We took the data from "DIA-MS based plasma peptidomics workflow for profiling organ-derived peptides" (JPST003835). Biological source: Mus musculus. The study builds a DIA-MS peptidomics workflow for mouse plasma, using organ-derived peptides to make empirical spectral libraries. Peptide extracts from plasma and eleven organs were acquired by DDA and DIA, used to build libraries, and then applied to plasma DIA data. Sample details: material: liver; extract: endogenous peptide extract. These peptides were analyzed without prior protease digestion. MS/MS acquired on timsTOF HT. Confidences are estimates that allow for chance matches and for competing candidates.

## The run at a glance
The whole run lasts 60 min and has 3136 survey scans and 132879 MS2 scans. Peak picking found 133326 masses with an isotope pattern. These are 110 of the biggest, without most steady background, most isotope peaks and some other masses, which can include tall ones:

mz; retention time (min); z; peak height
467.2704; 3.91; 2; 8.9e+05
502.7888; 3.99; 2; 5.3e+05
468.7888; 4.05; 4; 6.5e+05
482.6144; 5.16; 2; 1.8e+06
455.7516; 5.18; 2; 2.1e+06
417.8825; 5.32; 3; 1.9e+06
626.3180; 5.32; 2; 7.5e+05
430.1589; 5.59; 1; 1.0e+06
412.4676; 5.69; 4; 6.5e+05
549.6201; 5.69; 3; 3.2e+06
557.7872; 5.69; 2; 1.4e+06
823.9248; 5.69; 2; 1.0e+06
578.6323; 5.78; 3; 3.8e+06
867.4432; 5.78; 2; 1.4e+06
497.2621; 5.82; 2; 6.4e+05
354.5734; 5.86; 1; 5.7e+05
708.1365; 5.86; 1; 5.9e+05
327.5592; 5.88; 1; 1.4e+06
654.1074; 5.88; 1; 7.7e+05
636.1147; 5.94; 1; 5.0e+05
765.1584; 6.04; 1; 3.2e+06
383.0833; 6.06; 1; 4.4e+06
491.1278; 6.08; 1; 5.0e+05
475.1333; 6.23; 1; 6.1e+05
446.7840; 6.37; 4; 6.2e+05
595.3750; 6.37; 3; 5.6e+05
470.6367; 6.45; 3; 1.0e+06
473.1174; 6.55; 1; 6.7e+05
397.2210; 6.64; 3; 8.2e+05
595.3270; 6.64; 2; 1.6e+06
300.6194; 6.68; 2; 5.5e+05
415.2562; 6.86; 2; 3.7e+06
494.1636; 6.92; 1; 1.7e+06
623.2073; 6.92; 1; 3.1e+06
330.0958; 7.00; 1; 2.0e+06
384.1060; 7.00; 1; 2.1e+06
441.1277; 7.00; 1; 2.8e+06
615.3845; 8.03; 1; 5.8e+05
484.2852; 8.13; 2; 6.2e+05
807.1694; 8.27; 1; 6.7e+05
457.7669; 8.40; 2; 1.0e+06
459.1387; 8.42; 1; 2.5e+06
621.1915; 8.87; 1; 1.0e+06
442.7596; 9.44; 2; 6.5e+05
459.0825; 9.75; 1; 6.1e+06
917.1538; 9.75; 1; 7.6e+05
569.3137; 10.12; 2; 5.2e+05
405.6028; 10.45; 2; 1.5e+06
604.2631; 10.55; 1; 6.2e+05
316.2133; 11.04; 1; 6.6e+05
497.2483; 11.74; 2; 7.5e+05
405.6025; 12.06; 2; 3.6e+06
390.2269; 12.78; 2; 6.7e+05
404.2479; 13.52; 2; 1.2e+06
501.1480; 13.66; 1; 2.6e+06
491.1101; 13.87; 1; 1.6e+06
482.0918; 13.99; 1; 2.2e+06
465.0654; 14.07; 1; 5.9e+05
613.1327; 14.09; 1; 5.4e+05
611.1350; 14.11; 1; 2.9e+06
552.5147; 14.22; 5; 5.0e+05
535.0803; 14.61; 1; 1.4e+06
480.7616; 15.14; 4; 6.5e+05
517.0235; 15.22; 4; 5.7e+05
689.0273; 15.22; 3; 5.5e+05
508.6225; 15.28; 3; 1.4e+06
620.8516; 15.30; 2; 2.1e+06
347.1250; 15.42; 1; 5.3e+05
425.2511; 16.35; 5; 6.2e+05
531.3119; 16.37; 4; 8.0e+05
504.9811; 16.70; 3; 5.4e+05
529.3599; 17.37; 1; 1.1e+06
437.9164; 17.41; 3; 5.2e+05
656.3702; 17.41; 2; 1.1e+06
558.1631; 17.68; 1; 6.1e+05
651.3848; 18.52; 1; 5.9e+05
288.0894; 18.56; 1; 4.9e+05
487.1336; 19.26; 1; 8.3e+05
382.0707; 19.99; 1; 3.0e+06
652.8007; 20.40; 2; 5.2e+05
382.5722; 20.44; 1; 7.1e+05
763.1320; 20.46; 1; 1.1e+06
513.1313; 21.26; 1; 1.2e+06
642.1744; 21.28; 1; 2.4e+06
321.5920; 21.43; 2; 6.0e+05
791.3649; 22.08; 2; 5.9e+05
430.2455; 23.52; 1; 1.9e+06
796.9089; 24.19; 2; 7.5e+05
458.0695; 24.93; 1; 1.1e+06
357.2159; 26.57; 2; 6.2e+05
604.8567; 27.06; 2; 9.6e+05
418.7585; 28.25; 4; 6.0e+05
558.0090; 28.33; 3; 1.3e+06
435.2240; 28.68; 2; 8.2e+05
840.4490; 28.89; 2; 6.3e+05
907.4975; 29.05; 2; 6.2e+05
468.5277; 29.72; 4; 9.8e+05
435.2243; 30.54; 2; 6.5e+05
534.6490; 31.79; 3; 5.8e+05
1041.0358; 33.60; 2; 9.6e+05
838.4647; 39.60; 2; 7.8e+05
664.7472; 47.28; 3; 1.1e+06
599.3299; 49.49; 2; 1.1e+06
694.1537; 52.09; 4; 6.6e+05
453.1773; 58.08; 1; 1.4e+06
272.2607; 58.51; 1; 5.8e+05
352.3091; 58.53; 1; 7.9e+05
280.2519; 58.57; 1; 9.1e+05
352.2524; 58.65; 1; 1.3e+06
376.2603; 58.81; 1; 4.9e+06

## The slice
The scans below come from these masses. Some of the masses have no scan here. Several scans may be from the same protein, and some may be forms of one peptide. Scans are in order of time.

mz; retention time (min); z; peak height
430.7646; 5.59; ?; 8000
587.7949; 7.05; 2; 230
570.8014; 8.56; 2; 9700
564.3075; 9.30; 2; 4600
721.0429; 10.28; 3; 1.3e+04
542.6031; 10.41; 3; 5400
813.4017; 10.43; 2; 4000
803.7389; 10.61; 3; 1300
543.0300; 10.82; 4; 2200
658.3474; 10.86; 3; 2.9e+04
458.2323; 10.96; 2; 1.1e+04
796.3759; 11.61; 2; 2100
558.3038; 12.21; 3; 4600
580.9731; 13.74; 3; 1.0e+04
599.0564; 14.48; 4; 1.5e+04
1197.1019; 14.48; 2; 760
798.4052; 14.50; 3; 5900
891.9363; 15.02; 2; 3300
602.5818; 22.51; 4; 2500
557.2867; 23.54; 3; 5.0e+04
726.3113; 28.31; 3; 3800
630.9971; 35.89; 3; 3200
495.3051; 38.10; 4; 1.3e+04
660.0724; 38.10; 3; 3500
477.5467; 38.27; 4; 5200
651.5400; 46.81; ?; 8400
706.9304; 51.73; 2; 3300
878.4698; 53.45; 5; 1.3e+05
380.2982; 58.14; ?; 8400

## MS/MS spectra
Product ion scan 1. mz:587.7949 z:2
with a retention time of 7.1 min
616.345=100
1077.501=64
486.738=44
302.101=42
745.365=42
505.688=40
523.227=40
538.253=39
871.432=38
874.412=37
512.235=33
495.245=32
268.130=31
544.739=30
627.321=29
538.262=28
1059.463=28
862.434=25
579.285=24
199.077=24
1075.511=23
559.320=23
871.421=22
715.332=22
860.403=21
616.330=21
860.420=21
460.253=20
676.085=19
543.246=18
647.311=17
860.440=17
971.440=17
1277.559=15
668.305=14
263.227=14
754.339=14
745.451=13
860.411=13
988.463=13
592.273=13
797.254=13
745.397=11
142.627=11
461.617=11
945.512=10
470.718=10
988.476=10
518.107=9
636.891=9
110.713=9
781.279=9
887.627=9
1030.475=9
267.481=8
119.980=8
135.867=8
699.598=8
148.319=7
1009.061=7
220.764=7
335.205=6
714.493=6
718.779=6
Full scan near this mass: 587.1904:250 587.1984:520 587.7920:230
Shortlist:
#1 VSQDEGVRPST	very high, 99%
Protein: 3-ketoacyl-CoA thiolase A, peroxisomal (Acaa1a, Q921H8) (or a close relative)
Fragment matches: {"y4": 460.253, "y5": 559.320, "y6": 616.345, "y7": 745.397, "y8": 860.411, "y9": 988.463, "y10": 1075.511, "y10^2": 538.253, "b7": 715.332, "b8": 871.432, "y9-NH3": 971.440, "prec-NH3^2": 579.285, "int(DEG)": 302.101}

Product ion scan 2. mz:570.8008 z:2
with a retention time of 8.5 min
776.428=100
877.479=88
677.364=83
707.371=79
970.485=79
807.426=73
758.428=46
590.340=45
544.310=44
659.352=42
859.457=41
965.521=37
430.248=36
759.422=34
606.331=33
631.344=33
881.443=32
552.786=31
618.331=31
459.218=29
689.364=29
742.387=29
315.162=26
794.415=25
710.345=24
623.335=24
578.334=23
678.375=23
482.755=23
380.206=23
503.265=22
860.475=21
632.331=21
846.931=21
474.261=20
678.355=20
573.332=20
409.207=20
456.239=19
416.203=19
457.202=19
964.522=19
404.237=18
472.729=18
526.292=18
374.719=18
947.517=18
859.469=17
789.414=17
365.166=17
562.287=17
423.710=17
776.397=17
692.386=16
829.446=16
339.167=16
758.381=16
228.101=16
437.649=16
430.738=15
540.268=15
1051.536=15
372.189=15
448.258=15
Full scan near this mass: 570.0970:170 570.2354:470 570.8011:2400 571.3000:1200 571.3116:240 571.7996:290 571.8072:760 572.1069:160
Shortlist:
#1 AVYKQSVTSSA	very high, 99%
Protein: Nck-associated protein 1 (Nckap1, P28660)
Fragment matches: {"y4": 365.166, "y8": 807.426, "y9": 970.485, "b5": 590.340, "b6": 677.364, "b7": 776.428, "b8": 877.479, "b9": 964.522, "b9^2": 482.755, "b10": 1051.536, "y8-H2O": 789.414, "b6-H2O": 659.352, "b7-H2O": 758.428, "b7-NH3^2": 380.206, "b8-H2O": 859.469, "prec-NH3^2": 562.287}

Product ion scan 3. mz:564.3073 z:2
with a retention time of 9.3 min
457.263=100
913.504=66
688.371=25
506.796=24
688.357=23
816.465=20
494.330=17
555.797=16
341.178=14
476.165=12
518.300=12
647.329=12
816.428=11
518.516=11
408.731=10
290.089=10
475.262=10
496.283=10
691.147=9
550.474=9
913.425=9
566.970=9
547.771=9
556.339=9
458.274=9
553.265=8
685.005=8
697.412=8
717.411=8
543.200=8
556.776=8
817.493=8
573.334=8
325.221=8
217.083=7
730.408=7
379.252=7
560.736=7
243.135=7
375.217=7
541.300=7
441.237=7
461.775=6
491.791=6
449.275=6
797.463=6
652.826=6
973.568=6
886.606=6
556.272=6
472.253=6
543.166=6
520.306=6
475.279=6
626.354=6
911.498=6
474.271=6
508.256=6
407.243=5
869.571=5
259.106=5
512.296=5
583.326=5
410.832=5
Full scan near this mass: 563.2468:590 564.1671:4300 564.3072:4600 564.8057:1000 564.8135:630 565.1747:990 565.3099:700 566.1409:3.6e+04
Shortlist:
#1 DVPKDVTRPT	very high, 99%
Protein: Small ribosomal subunit protein uS10m (Mrps10, Q80ZK0)
Fragment matches: {"y4": 474.271, "y5": 573.334, "y6": 688.357, "y7": 816.465, "y7^2": 408.731, "y8": 913.504, "y8^2": 457.263, "y9^2": 506.796, "b8": 911.498, "prec-NH3^2": 555.797, "int(DVTR)": 472.253, "int(PKDVT)": 541.300}

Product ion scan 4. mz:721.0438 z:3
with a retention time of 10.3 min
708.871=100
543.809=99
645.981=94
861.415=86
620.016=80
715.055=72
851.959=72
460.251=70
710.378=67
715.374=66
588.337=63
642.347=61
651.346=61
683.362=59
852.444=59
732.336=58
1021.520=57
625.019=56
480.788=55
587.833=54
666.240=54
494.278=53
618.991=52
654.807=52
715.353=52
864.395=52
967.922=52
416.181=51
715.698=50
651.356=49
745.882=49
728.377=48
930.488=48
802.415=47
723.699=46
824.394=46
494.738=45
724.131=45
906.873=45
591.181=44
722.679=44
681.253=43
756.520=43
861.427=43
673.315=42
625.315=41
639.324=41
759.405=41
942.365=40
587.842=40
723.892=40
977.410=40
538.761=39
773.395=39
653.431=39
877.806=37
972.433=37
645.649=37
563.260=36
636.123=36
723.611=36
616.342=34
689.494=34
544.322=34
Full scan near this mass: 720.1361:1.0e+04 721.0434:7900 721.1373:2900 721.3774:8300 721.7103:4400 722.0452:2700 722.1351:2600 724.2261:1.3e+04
Shortlist:
#1 DKGDKKTITVSQDEGVRPST	high, 90%
Protein: 3-ketoacyl-CoA thiolase A, peroxisomal (Acaa1a, Q921H8) (or a close relative)
Fragment matches: {"y4": 460.251, "y6": 616.342, "y9^2": 494.738, "b4": 416.181, "b9^2": 494.278, "b10^2": 543.809, "b12^2": 651.356, "b13^2": 708.871, "b14^2": 773.395, "b19^2": 1021.520, "b12-H2O^2": 642.347, "prec-NH3^3": 715.374}

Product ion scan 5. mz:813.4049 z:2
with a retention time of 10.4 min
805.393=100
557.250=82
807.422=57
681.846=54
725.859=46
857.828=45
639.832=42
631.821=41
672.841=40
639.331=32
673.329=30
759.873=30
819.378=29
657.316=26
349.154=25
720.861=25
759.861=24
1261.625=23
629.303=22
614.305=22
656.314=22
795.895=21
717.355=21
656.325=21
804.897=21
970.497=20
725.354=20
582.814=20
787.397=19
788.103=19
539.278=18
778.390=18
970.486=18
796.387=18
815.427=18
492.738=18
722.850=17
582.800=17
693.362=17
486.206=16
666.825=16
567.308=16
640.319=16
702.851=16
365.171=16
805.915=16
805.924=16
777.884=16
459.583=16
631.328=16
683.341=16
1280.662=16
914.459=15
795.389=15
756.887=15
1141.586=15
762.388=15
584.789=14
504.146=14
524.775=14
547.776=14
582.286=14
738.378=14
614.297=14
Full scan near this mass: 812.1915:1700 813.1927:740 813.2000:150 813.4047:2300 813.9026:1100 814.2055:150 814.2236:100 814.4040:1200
Against scan 2, the neutral mass is about 485.21 Da heavier. Shared peaks include that scan's y4, y8 and y9. Shifted by that mass, divided by the ion's charge: scan 2's b7 to 1261.625 (b11 here), b9^2 to 725.354 (b13^2 here).
Shortlist:
#1 NAYHAVYKQSVTSSA	very high, 99%
Protein: Nck-associated protein 1 (Nckap1, P28660)
Fragment matches: {"y4": 365.171, "y8": 807.422, "y9": 970.486, "y12^2": 639.331, "y13^2": 720.861, "b3": 349.154, "b4": 486.206, "b5": 557.250, "b6": 656.314, "b7": 819.378, "b11": 1261.625, "b11^2": 631.328, "b12^2": 681.846, "b13^2": 725.354, "b12-H2O^2": 672.841, "b12-NH3^2": 673.329, "b14-H2O^2": 759.873, "prec-NH3^2": 804.897, "y12^2+i": 639.832}

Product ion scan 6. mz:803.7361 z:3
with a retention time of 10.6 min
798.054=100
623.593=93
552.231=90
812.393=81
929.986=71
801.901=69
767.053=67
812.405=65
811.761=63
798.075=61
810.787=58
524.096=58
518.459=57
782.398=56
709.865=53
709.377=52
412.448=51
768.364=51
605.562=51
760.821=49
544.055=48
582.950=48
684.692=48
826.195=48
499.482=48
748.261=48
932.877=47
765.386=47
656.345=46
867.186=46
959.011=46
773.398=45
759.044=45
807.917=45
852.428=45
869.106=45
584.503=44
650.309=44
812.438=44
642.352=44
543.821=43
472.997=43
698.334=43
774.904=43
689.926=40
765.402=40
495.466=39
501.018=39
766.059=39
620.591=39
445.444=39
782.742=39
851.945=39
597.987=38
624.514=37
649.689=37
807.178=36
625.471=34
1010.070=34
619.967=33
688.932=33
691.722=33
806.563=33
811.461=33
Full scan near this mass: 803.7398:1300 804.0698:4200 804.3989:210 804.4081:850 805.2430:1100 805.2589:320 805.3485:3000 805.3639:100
Shortlist:
#1 DKGDKKTITVSQDEGVRPSTTM[Oxidation]	low, 60%
Protein: 3-ketoacyl-CoA thiolase A, peroxisomal (Acaa1a, Q921H8) (or a close relative), if the peptide is right
Fragment matches: {"y5": 552.231, "b10^2": 543.821, "b14^2": 773.398, "b15^2": 801.901, "b12-H2O^2": 642.352, "prec-CH4SO^3": 782.398, "prec-NH3^3": 798.054}

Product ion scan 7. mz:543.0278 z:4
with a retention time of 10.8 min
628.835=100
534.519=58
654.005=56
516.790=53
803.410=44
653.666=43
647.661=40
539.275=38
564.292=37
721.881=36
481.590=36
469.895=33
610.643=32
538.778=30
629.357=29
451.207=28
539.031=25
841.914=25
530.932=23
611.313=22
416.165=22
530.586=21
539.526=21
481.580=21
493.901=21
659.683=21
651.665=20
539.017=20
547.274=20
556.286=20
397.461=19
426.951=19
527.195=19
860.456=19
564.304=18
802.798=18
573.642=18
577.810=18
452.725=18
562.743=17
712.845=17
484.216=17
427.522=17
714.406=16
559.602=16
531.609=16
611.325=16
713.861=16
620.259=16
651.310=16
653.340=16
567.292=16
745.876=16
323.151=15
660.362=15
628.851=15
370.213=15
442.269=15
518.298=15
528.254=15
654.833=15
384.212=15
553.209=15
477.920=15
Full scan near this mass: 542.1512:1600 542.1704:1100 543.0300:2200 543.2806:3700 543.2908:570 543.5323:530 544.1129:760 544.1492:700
Shortlist:
#1 GHQQLYWSHPRKFGQGSR	high, 90%
Protein: Small ribosomal subunit protein uS14 (Rps29, P62274)
Fragment matches: {"y6": 651.310, "y9^2": 516.790, "y11^2": 628.835, "y12^2": 721.881, "y12^3": 481.590, "y13^2": 803.410, "y14^3": 573.642, "b3": 323.151, "b4": 451.207, "b5": 564.292, "b5-NH3": 547.274, "prec-NH3^4": 538.778, "int(QQL)": 370.213, "int(PRKFGQ)": 714.406, "prec-NH3^4+i": 539.031}

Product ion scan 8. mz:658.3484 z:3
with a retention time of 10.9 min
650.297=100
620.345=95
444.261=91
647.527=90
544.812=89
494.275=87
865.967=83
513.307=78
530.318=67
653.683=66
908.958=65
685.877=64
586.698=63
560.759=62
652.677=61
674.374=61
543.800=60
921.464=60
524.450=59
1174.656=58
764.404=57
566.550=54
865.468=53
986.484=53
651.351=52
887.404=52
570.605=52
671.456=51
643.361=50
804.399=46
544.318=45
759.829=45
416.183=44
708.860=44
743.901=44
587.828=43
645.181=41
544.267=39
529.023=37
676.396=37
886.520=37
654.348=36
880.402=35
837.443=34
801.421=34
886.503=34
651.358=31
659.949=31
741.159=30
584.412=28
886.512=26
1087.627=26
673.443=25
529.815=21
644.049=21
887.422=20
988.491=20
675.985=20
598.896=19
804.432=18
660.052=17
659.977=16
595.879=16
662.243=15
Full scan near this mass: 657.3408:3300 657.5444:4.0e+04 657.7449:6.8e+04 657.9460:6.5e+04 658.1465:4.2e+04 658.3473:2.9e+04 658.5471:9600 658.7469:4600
Compared with scan 4, the neutral mass is about 188.09 Da lighter. Shared peaks include scan 4's b4, b9^2, b12^2 and b13^2.
Shortlist:
#1 DKGDKKTITVSQDEGVRP	very high, 99%
Protein: 3-ketoacyl-CoA thiolase A, peroxisomal (Acaa1a, Q921H8) (or a close relative)
Fragment matches: {"y8": 887.422, "y9": 986.484, "y12^2": 651.351, "y16^2": 865.468, "b4": 416.183, "b5": 544.267, "b8": 886.503, "b9^2": 494.275, "b12^2": 651.358, "b13^2": 708.860, "b6-H2O": 654.348, "prec-NH3^3": 652.677, "y16^2+i": 865.967}

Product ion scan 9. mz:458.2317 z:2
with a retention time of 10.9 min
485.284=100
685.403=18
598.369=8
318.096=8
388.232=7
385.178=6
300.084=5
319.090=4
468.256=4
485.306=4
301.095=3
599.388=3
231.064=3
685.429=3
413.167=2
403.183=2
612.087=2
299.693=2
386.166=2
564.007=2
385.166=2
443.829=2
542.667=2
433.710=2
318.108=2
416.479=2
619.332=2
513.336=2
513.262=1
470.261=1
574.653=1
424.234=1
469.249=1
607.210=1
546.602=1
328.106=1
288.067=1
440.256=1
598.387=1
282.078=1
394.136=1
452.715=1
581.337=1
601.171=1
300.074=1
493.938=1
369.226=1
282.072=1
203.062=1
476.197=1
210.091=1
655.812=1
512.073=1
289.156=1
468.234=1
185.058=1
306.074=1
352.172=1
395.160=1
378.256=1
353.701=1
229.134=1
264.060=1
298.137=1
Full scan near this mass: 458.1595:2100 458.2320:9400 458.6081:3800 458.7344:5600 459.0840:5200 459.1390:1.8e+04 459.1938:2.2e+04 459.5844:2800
Shortlist:
#1 DDSIPVNR	very high, 99%
Protein: Electron transfer flavoprotein-ubiquinone oxidoreductase, mitochondrial (Etfdh, Q921G7)
Fragment matches: {"y2": 289.156, "y3": 388.232, "y4": 485.284, "y5": 598.369, "y5^2": 299.693, "y6": 685.403, "b2": 231.064, "b3": 318.096, "y4-NH3": 468.256, "y5-NH3": 581.337, "b3-H2O": 300.084, "b4-H2O": 413.167}

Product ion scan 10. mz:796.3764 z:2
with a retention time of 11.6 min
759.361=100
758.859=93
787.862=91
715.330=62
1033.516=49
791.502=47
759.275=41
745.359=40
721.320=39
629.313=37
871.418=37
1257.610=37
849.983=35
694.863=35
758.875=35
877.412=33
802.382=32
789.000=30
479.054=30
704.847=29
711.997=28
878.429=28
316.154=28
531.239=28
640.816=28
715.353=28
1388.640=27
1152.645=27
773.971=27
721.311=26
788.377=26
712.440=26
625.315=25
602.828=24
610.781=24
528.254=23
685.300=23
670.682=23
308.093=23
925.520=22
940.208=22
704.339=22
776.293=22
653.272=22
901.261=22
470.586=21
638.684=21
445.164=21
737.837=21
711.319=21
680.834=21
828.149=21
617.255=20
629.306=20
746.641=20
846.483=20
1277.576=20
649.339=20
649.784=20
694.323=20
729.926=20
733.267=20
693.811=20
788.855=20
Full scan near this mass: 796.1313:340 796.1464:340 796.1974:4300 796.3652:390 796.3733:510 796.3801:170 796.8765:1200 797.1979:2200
Compared with scan 1, this peptide measures about 417.16 Da heavier. The peaks in common include scan 1's b7 and b8. Shifted by that mass: scan 1's y4 to 877.412 (y8 here), y6 to 1033.516 (y10 here), y8 to 1277.576 (y12 here).
Shortlist:
#1 VSQDEGVRPSTTMQG	very high, 99%
Protein: 3-ketoacyl-CoA thiolase A, peroxisomal (Acaa1a, Q921H8) (or a close relative)
Fragment matches: {"y7": 721.320, "y8": 877.412, "y10": 1033.516, "y12": 1277.576, "b7": 715.330, "b8": 871.418, "b10^2": 528.254, "b12": 1257.610, "b12^2": 629.306, "b13": 1388.640, "b14^2": 758.859, "y13-H2O^2": 694.323, "y14-H2O^2": 737.837, "prec-NH3^2": 787.862, "b14^2+i": 759.361}

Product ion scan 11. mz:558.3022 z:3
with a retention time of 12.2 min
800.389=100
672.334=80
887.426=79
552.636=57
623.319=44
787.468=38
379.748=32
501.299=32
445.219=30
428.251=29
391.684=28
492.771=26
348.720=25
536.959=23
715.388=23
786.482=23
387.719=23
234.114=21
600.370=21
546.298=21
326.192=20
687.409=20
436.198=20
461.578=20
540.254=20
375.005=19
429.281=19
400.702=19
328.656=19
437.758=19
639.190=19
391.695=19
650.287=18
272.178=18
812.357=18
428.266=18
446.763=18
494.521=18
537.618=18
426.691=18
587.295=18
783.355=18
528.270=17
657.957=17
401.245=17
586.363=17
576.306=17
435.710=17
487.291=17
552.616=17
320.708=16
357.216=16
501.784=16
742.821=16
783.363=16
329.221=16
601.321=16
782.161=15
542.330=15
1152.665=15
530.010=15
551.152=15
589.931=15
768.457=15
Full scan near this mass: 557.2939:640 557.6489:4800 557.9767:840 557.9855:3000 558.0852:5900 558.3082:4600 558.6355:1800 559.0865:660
Against scan 8, this peptide measures about 300.14 Da lighter. Recurring here: that scan's y8. Shifted by that mass, divided by the ion's charge: that scan's b8 to 586.363 (b5 here), y16^2 to 715.388 (y13^2 here).
Shortlist:
#1 DKKTITVSQDEGVRP	very high, 99%
Protein: 3-ketoacyl-CoA thiolase A, peroxisomal (Acaa1a, Q921H8) (or a close relative)
Fragment matches: {"y2": 272.178, "y4": 428.266, "y6": 672.334, "y7": 800.389, "y7^2": 400.702, "y8": 887.426, "y13^2": 715.388, "b5": 586.363, "b6": 687.409, "b7": 786.482, "b11^2": 623.319, "y7-NH3": 783.363, "y7-H2O^2": 391.695, "y8-NH3^2": 435.710, "b7-H2O": 768.457, "b8-H2O^2": 428.251, "b9-NH3^2": 492.771, "prec-NH3^3": 552.616, "int(ITVS)": 401.245}

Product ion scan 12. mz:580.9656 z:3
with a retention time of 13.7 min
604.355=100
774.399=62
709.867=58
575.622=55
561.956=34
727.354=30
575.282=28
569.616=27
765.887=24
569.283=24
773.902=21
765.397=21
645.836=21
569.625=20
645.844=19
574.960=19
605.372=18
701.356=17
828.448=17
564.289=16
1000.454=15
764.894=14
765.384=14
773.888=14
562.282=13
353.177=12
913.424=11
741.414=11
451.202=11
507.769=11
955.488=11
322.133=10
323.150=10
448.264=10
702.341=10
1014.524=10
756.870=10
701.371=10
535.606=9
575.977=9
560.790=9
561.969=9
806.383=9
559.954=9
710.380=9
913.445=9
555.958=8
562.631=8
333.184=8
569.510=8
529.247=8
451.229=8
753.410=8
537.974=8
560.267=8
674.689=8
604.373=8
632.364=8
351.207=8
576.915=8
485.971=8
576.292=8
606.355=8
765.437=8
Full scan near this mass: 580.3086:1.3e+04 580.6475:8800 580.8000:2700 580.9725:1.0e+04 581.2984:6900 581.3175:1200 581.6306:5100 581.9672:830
Relative to scan 7, this peptide measures about 428.21 Da lighter. Shared peaks include that scan's b3, b4 and b5. Shifted by that mass, divided by the ion's charge: that scan's y12^2 to 507.769 (y8^2 here).
Shortlist:
#1 GHQQLYWSHPRKFG	very high, 99%
Protein: Small ribosomal subunit protein uS14 (Rps29, P62274)
Fragment matches: {"y3": 351.207, "y5": 604.355, "y6": 741.414, "y7": 828.448, "y8": 1014.524, "y8^2": 507.769, "y10^2": 645.844, "y11^2": 709.867, "y12^2": 773.902, "y13^3": 561.956, "b3": 323.150, "b4": 451.202, "b5": 564.289, "b6": 727.354, "b7": 913.424, "b8": 1000.454, "y11-NH3^2": 701.356, "y12-H2O^2": 764.894, "y12-NH3^2": 765.384, "b9-H2O^2": 560.267, "prec-H2O^3": 574.960, "prec-NH3^3": 575.282, "prec-NH3^3+i": 575.622, "y12-H2O^2+i": 765.397, "y12-NH3^2+i": 765.887}

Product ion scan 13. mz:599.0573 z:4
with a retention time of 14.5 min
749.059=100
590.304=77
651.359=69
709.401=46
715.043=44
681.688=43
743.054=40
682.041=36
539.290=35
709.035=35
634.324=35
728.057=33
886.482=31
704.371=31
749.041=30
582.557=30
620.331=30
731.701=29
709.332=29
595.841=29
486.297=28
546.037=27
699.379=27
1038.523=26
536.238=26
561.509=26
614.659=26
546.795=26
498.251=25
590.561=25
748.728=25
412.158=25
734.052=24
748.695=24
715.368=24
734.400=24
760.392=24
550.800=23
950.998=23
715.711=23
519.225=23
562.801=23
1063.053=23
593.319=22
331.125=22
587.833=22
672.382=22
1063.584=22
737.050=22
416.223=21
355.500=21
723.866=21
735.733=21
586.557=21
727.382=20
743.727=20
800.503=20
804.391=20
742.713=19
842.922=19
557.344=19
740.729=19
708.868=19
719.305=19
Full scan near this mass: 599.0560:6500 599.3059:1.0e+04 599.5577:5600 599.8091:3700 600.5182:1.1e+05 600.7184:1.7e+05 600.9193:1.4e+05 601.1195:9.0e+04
Relative to scan 8, this peptide measures about 420.18 Da heavier. The peaks in common include that scan's b8, b12^2 and b13^2.
Shortlist:
#1 DKGDKKTITVSQDEGVRPSTTM	high, 90%
Protein: 3-ketoacyl-CoA thiolase A, peroxisomal (Acaa1a, Q921H8) (or a close relative)
Fragment matches: {"y5": 536.238, "b8": 886.482, "b12^2": 651.359, "b13^2": 708.868, "b20^3": 715.043, "b21^3": 748.728, "y19-NH3^2": 1038.523, "b16-NH3^2": 842.922, "b20-H2O^2": 1063.053}

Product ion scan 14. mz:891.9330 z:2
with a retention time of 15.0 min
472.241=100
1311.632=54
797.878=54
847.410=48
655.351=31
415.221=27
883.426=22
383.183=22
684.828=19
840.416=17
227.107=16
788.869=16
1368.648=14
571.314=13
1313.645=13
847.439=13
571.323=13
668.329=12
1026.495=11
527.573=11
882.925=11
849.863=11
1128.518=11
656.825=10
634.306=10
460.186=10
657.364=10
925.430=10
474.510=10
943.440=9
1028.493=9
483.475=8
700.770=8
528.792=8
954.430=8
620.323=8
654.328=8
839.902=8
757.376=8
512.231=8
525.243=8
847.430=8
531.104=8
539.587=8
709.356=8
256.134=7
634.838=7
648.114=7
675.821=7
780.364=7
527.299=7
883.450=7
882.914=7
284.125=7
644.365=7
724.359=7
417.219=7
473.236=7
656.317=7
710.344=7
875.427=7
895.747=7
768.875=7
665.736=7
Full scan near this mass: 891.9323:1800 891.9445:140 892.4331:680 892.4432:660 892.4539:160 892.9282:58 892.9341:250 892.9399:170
Shortlist:
#1 EARVAQGQGEGEVGPEVA	very high, 99%
Protein: NADH dehydrogenase [ubiquinone] 1 beta subcomplex subunit 7 (Ndufb7, Q9CR61)
Fragment matches: {"y4": 415.221, "y5": 472.241, "y6": 571.314, "y8": 757.376, "y10": 943.440, "y12": 1128.518, "b5": 527.299, "b6": 655.351, "b10": 1026.495, "b13": 1311.632, "b13^2": 656.317, "b14": 1368.648, "b14^2": 684.828, "b16^2": 797.878, "b17^2": 847.410, "y10-H2O": 925.430, "b14-H2O^2": 675.821, "b15-H2O^2": 724.359, "b16-H2O^2": 788.869, "prec-H2O^2": 882.925, "prec-NH3^2": 883.426, "int(GPE)": 284.125, "b13^2+i": 656.825}

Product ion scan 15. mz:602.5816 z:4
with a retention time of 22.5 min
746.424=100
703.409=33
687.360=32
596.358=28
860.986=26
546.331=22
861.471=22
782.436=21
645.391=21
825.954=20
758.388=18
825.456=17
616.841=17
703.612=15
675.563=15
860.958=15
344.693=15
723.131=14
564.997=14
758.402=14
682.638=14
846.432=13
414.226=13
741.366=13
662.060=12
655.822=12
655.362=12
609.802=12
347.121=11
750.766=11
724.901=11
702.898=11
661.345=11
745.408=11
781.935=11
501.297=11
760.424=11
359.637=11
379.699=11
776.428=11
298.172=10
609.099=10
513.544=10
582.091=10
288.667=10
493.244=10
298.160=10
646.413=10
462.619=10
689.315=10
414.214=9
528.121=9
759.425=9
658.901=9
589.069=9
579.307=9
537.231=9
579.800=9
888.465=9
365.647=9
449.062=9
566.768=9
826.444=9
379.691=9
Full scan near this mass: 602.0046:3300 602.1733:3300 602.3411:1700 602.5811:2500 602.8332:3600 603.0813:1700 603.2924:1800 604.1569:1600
Shortlist:
#1 SARFPQASASDVVVVHGRRTPIG	high, 90%
Protein: 3-ketoacyl-CoA thiolase A, peroxisomal (Acaa1a, Q921H8)
Fragment matches: {"y10^2": 546.331, "y12^2": 645.391, "y13^2": 702.898, "y14^2": 746.424, "y15^2": 781.935, "y16^2": 825.456, "y17^2": 860.986, "b6": 687.360, "b7": 758.388, "b7^2": 379.699, "b16^2": 826.444, "b7-NH3": 741.366, "b8-H2O^2": 414.214, "b10-H2O^2": 493.244, "b17-NH3^2": 846.432, "y16^2+i": 825.954}

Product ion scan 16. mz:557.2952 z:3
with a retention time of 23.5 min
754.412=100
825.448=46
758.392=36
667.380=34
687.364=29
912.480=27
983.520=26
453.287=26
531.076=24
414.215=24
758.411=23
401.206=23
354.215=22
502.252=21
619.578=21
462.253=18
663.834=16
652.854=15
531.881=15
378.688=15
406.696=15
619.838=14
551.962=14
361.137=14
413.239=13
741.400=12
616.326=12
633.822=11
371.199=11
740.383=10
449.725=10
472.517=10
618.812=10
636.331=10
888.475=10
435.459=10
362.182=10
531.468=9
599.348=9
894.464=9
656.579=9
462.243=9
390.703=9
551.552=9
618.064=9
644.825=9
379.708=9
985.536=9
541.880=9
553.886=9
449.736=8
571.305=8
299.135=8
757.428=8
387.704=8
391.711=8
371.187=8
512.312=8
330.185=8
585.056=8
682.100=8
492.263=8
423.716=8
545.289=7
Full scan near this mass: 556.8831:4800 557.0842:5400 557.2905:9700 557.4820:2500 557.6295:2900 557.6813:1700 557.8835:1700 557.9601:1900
Relative to scan 15, this peptide measures about 737.43 Da lighter. Shared peaks include scan 15's b6, b7 and b7^2. Moved by the same mass, divided by the ion's charge: scan 15's y17^2 to 492.263 (y10^2 here).
Shortlist:
#1 SARFPQASASDVVVVH	very high, 99%
Protein: 3-ketoacyl-CoA thiolase A, peroxisomal (Acaa1a, Q921H8)
Fragment matches: {"y3": 354.215, "y4": 453.287, "y6": 667.380, "y7": 754.412, "y8": 825.448, "y9": 912.480, "y10": 983.520, "y10^2": 492.263, "b4": 462.243, "b6": 687.364, "b7": 758.392, "b7^2": 379.708, "b10^2": 502.252, "y9-H2O": 894.464, "b7-H2O": 740.383, "b7-NH3^2": 371.187, "b8-H2O^2": 414.215, "b9-H2O^2": 449.725, "int(SASD)": 361.137, "int(SDVV)": 401.206, "int(DVVV)": 413.239}

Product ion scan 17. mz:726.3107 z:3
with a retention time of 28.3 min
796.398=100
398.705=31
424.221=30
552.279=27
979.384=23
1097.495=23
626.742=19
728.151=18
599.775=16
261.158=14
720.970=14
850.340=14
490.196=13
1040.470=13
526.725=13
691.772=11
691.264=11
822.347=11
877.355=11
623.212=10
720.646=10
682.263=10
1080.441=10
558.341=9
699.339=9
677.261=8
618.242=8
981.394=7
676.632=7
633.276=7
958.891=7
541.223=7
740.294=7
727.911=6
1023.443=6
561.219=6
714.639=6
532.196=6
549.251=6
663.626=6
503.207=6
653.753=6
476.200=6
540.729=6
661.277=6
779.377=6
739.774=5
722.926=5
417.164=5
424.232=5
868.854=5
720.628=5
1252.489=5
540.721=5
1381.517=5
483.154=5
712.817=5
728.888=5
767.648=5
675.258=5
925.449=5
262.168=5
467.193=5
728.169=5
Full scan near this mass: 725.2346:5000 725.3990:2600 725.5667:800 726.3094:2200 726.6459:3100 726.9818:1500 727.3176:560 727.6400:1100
Shortlist:
#1 DPDDKKPEDWEDSEFIPD	high, 90%
Protein: Calreticulin (Calr4, G5CPP0)
Fragment matches: {"y7": 822.347, "y10": 1252.489, "y11": 1381.517, "b6": 699.339, "b7": 796.398, "b9": 1040.470, "b9-NH3": 1023.443, "prec-NH3^3": 720.628}

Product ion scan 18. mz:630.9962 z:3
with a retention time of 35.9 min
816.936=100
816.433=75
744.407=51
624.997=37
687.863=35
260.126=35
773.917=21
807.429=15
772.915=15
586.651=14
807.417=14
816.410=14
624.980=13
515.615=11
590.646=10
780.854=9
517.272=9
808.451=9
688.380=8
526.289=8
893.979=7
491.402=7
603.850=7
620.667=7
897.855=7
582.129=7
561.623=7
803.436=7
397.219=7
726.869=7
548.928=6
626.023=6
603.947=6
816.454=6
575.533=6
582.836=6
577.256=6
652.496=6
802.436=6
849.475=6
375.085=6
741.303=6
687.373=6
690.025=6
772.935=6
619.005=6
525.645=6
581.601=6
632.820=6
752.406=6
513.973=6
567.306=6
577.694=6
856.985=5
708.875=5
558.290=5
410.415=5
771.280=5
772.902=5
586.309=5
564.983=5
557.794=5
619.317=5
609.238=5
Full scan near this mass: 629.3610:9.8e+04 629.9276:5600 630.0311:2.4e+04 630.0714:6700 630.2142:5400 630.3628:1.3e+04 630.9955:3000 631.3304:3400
Shortlist:
#1 KEAVSARGEWFLLGSPGS	high, 90%
Protein: MMS19 nucleotide excision repair protein homolog (Mms19, Q9D071)
Fragment matches: {"y3": 260.126, "y6": 517.272, "b10^2": 557.794, "b12^2": 687.863, "b13^2": 744.407, "b14^2": 772.915, "b15^2": 816.433, "y15-H2O^2": 772.902, "b15-H2O^2": 807.429, "prec-H2O^3": 624.997, "b15^2+i": 816.936}

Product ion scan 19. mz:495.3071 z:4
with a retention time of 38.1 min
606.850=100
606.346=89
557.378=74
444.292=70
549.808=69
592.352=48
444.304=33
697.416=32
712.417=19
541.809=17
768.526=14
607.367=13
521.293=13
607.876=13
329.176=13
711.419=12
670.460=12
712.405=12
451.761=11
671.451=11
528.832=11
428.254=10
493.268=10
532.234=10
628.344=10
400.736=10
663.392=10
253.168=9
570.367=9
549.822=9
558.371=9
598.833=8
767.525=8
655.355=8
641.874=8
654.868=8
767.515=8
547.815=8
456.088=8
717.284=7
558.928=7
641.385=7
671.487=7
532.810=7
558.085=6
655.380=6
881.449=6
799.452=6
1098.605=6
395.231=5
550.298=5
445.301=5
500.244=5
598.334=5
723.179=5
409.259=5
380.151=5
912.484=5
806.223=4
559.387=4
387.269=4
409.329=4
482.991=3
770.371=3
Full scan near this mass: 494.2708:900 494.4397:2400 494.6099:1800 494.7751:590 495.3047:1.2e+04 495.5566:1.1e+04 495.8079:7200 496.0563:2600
Shortlist:
#1 ARRSKAEELGLPILGVLR	high, 90%
Protein: 3-ketoacyl-CoA thiolase A, peroxisomal (Acaa1a, Q921H8) (or a close relative)
Fragment matches: {"y3": 387.269, "y4": 444.292, "y5": 557.378, "y6": 670.460, "y7": 767.515, "b7": 799.452, "b9^2": 521.293, "b10": 1098.605, "b10^2": 549.808, "b11^2": 606.346, "b12^2": 654.868, "b13^2": 711.419, "b11^2+i": 606.850}

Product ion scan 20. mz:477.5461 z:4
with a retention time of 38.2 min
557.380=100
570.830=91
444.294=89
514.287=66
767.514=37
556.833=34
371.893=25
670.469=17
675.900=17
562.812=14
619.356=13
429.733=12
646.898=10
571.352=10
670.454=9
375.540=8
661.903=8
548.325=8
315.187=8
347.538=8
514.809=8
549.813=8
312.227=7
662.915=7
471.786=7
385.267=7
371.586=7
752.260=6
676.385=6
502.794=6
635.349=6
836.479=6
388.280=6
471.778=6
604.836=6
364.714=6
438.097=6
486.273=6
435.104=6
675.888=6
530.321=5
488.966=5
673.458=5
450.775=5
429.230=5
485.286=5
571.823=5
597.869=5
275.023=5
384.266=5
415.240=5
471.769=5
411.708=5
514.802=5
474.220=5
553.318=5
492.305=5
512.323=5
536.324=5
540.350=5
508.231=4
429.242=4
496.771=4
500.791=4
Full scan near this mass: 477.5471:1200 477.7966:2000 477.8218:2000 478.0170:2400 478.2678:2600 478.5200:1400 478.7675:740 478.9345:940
Compared with scan 19, the neutral mass is about 71.04 Da lighter. Recurring here: that scan's y4, y5, y6 and y7. Shifted by that mass, divided by the ion's charge: scan 19's b10^2 to 514.287 (b9^2 here), b11^2 to 570.830 (b10^2 here), b12^2 to 619.356 (b11^2 here), b13^2 to 675.900 (b12^2 here).
Shortlist:
#1 RRSKAEELGLPILGVLR	high, 90%
Protein: 3-ketoacyl-CoA thiolase A, peroxisomal (Acaa1a, Q921H8) (or a close relative)
Fragment matches: {"y4": 444.294, "y5": 557.380, "y6": 670.454, "y7": 767.514, "y7^2": 384.266, "b6^2": 364.714, "b7^2": 429.230, "b9^2": 514.287, "b10^2": 570.830, "b11^2": 619.356, "b12^2": 675.900, "y5-NH3": 540.350}

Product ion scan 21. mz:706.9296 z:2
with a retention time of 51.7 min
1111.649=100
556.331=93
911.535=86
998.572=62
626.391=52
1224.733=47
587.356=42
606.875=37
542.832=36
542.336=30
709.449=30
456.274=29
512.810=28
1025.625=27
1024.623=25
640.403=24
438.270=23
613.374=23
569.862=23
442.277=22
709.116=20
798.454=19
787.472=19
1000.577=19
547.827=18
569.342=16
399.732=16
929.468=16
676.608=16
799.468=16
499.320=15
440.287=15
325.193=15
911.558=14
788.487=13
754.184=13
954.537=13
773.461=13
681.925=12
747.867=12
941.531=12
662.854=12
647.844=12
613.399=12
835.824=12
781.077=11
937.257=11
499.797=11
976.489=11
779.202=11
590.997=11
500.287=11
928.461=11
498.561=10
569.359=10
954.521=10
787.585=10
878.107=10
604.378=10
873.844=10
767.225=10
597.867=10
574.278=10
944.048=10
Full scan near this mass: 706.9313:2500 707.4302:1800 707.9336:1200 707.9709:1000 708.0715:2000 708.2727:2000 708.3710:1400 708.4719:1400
Shortlist:
#1 SIPKLTFPGGLLIG	very high, 99%
Protein: Electron transfer flavoprotein-ubiquinone oxidoreductase, mitochondrial (Etfdh, Q921G7)
Fragment matches: {"y7": 626.391, "y8": 773.461, "y12^2": 606.875, "b6": 640.403, "b7": 787.472, "b9": 941.531, "b10": 998.572, "b11": 1111.649, "b11^2": 556.331, "b12": 1224.733, "y12-H2O^2": 597.867, "int(PGGLL)": 438.270, "int(PKLT)": 440.287, "int(PKLTF)": 587.356}

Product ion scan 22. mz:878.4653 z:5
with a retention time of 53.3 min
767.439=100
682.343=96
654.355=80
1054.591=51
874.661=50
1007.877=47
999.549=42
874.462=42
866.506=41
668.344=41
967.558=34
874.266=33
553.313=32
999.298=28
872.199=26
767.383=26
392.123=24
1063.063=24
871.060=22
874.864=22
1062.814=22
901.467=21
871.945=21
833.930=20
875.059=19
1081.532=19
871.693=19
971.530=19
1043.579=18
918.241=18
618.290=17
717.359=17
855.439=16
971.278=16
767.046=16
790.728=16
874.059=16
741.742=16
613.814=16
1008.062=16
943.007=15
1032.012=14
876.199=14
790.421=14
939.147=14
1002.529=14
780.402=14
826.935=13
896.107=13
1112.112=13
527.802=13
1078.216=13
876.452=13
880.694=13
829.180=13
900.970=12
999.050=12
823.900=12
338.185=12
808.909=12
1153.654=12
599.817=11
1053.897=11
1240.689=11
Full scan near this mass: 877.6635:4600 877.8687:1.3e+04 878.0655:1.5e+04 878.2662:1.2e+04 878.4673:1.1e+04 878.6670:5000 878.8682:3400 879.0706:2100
Shortlist: no peptide assigned

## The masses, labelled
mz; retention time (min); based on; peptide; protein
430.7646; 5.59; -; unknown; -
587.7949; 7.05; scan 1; VSQDEGVRPST; Acaa1a (or a close relative)
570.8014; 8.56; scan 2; AVYKQSVTSSA; Nckap1
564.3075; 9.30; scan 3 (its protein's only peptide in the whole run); DVPKDVTRPT; Mrps10 (rests on one peptide)
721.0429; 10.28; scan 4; DKGDKKTITVSQDEGVRPST; Acaa1a (or a close relative)
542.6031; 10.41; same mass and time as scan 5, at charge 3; NAYHAVYKQSVTSSA; Nckap1
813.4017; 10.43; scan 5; NAYHAVYKQSVTSSA; Nckap1
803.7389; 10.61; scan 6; DKGDKKTITVSQDEGVRPSTTM[Oxidation] (uncertain); Acaa1a (or a close relative), if the peptide is right
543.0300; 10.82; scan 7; GHQQLYWSHPRKFGQGSR; Rps29
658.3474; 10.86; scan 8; DKGDKKTITVSQDEGVRP; Acaa1a (or a close relative)
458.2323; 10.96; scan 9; DDSIPVNR; Etfdh
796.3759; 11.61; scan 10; VSQDEGVRPSTTMQG; Acaa1a (or a close relative)
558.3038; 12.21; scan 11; DKKTITVSQDEGVRP; Acaa1a (or a close relative)
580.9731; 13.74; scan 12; GHQQLYWSHPRKFG; Rps29
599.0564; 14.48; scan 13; DKGDKKTITVSQDEGVRPSTTM; Acaa1a (or a close relative)
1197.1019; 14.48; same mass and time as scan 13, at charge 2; DKGDKKTITVSQDEGVRPSTTM; Acaa1a (or a close relative)
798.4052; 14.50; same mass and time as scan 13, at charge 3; DKGDKKTITVSQDEGVRPSTTM; Acaa1a (or a close relative)
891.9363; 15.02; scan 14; EARVAQGQGEGEVGPEVA; Ndufb7
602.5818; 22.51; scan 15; SARFPQASASDVVVVHGRRTPIG; Acaa1a
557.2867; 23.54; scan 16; SARFPQASASDVVVVH; Acaa1a
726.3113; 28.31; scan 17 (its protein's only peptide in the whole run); DPDDKKPEDWEDSEFIPD; Calr4 (rests on one peptide)
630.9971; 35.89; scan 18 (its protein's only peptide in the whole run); KEAVSARGEWFLLGSPGS; Mms19 (rests on one peptide)
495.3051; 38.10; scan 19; ARRSKAEELGLPILGVLR; Acaa1a (or a close relative)
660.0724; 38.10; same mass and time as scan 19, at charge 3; ARRSKAEELGLPILGVLR; Acaa1a (or a close relative)
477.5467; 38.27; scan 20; RRSKAEELGLPILGVLR; Acaa1a (or a close relative)
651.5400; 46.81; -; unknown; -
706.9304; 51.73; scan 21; SIPKLTFPGGLLIG; Etfdh
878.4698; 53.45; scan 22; unknown; -
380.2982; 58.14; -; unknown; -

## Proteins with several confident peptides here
- Scans 1, 4, 8, 10, 11, 13, 15, 16, 19 and 20: 10 peptides of 3-ketoacyl-CoA thiolase A, peroxisomal (Acaa1a, Q921H8). These scans cover residues 27-49, 233-256 and 288-305 of its 424 residues. 8 of the peptides could also come from a close relative. Scan 6 may belong here too.
- Scans 2 and 5: 2 peptides of Nck-associated protein 1 (Nckap1, P28660). These scans cover residues 1114-1128 of its 1128 residues.
- Scans 7 and 12: 2 peptides of Small ribosomal subunit protein uS14 (Rps29, P62274). These scans cover residues 2-19 of its 56 residues.
- Scans 9 and 21: 2 peptides of Electron transfer flavoprotein-ubiquinone oxidoreductase, mitochondrial (Etfdh, Q921G7). These scans cover residues 372-385 and 540-547 of its 616 residues.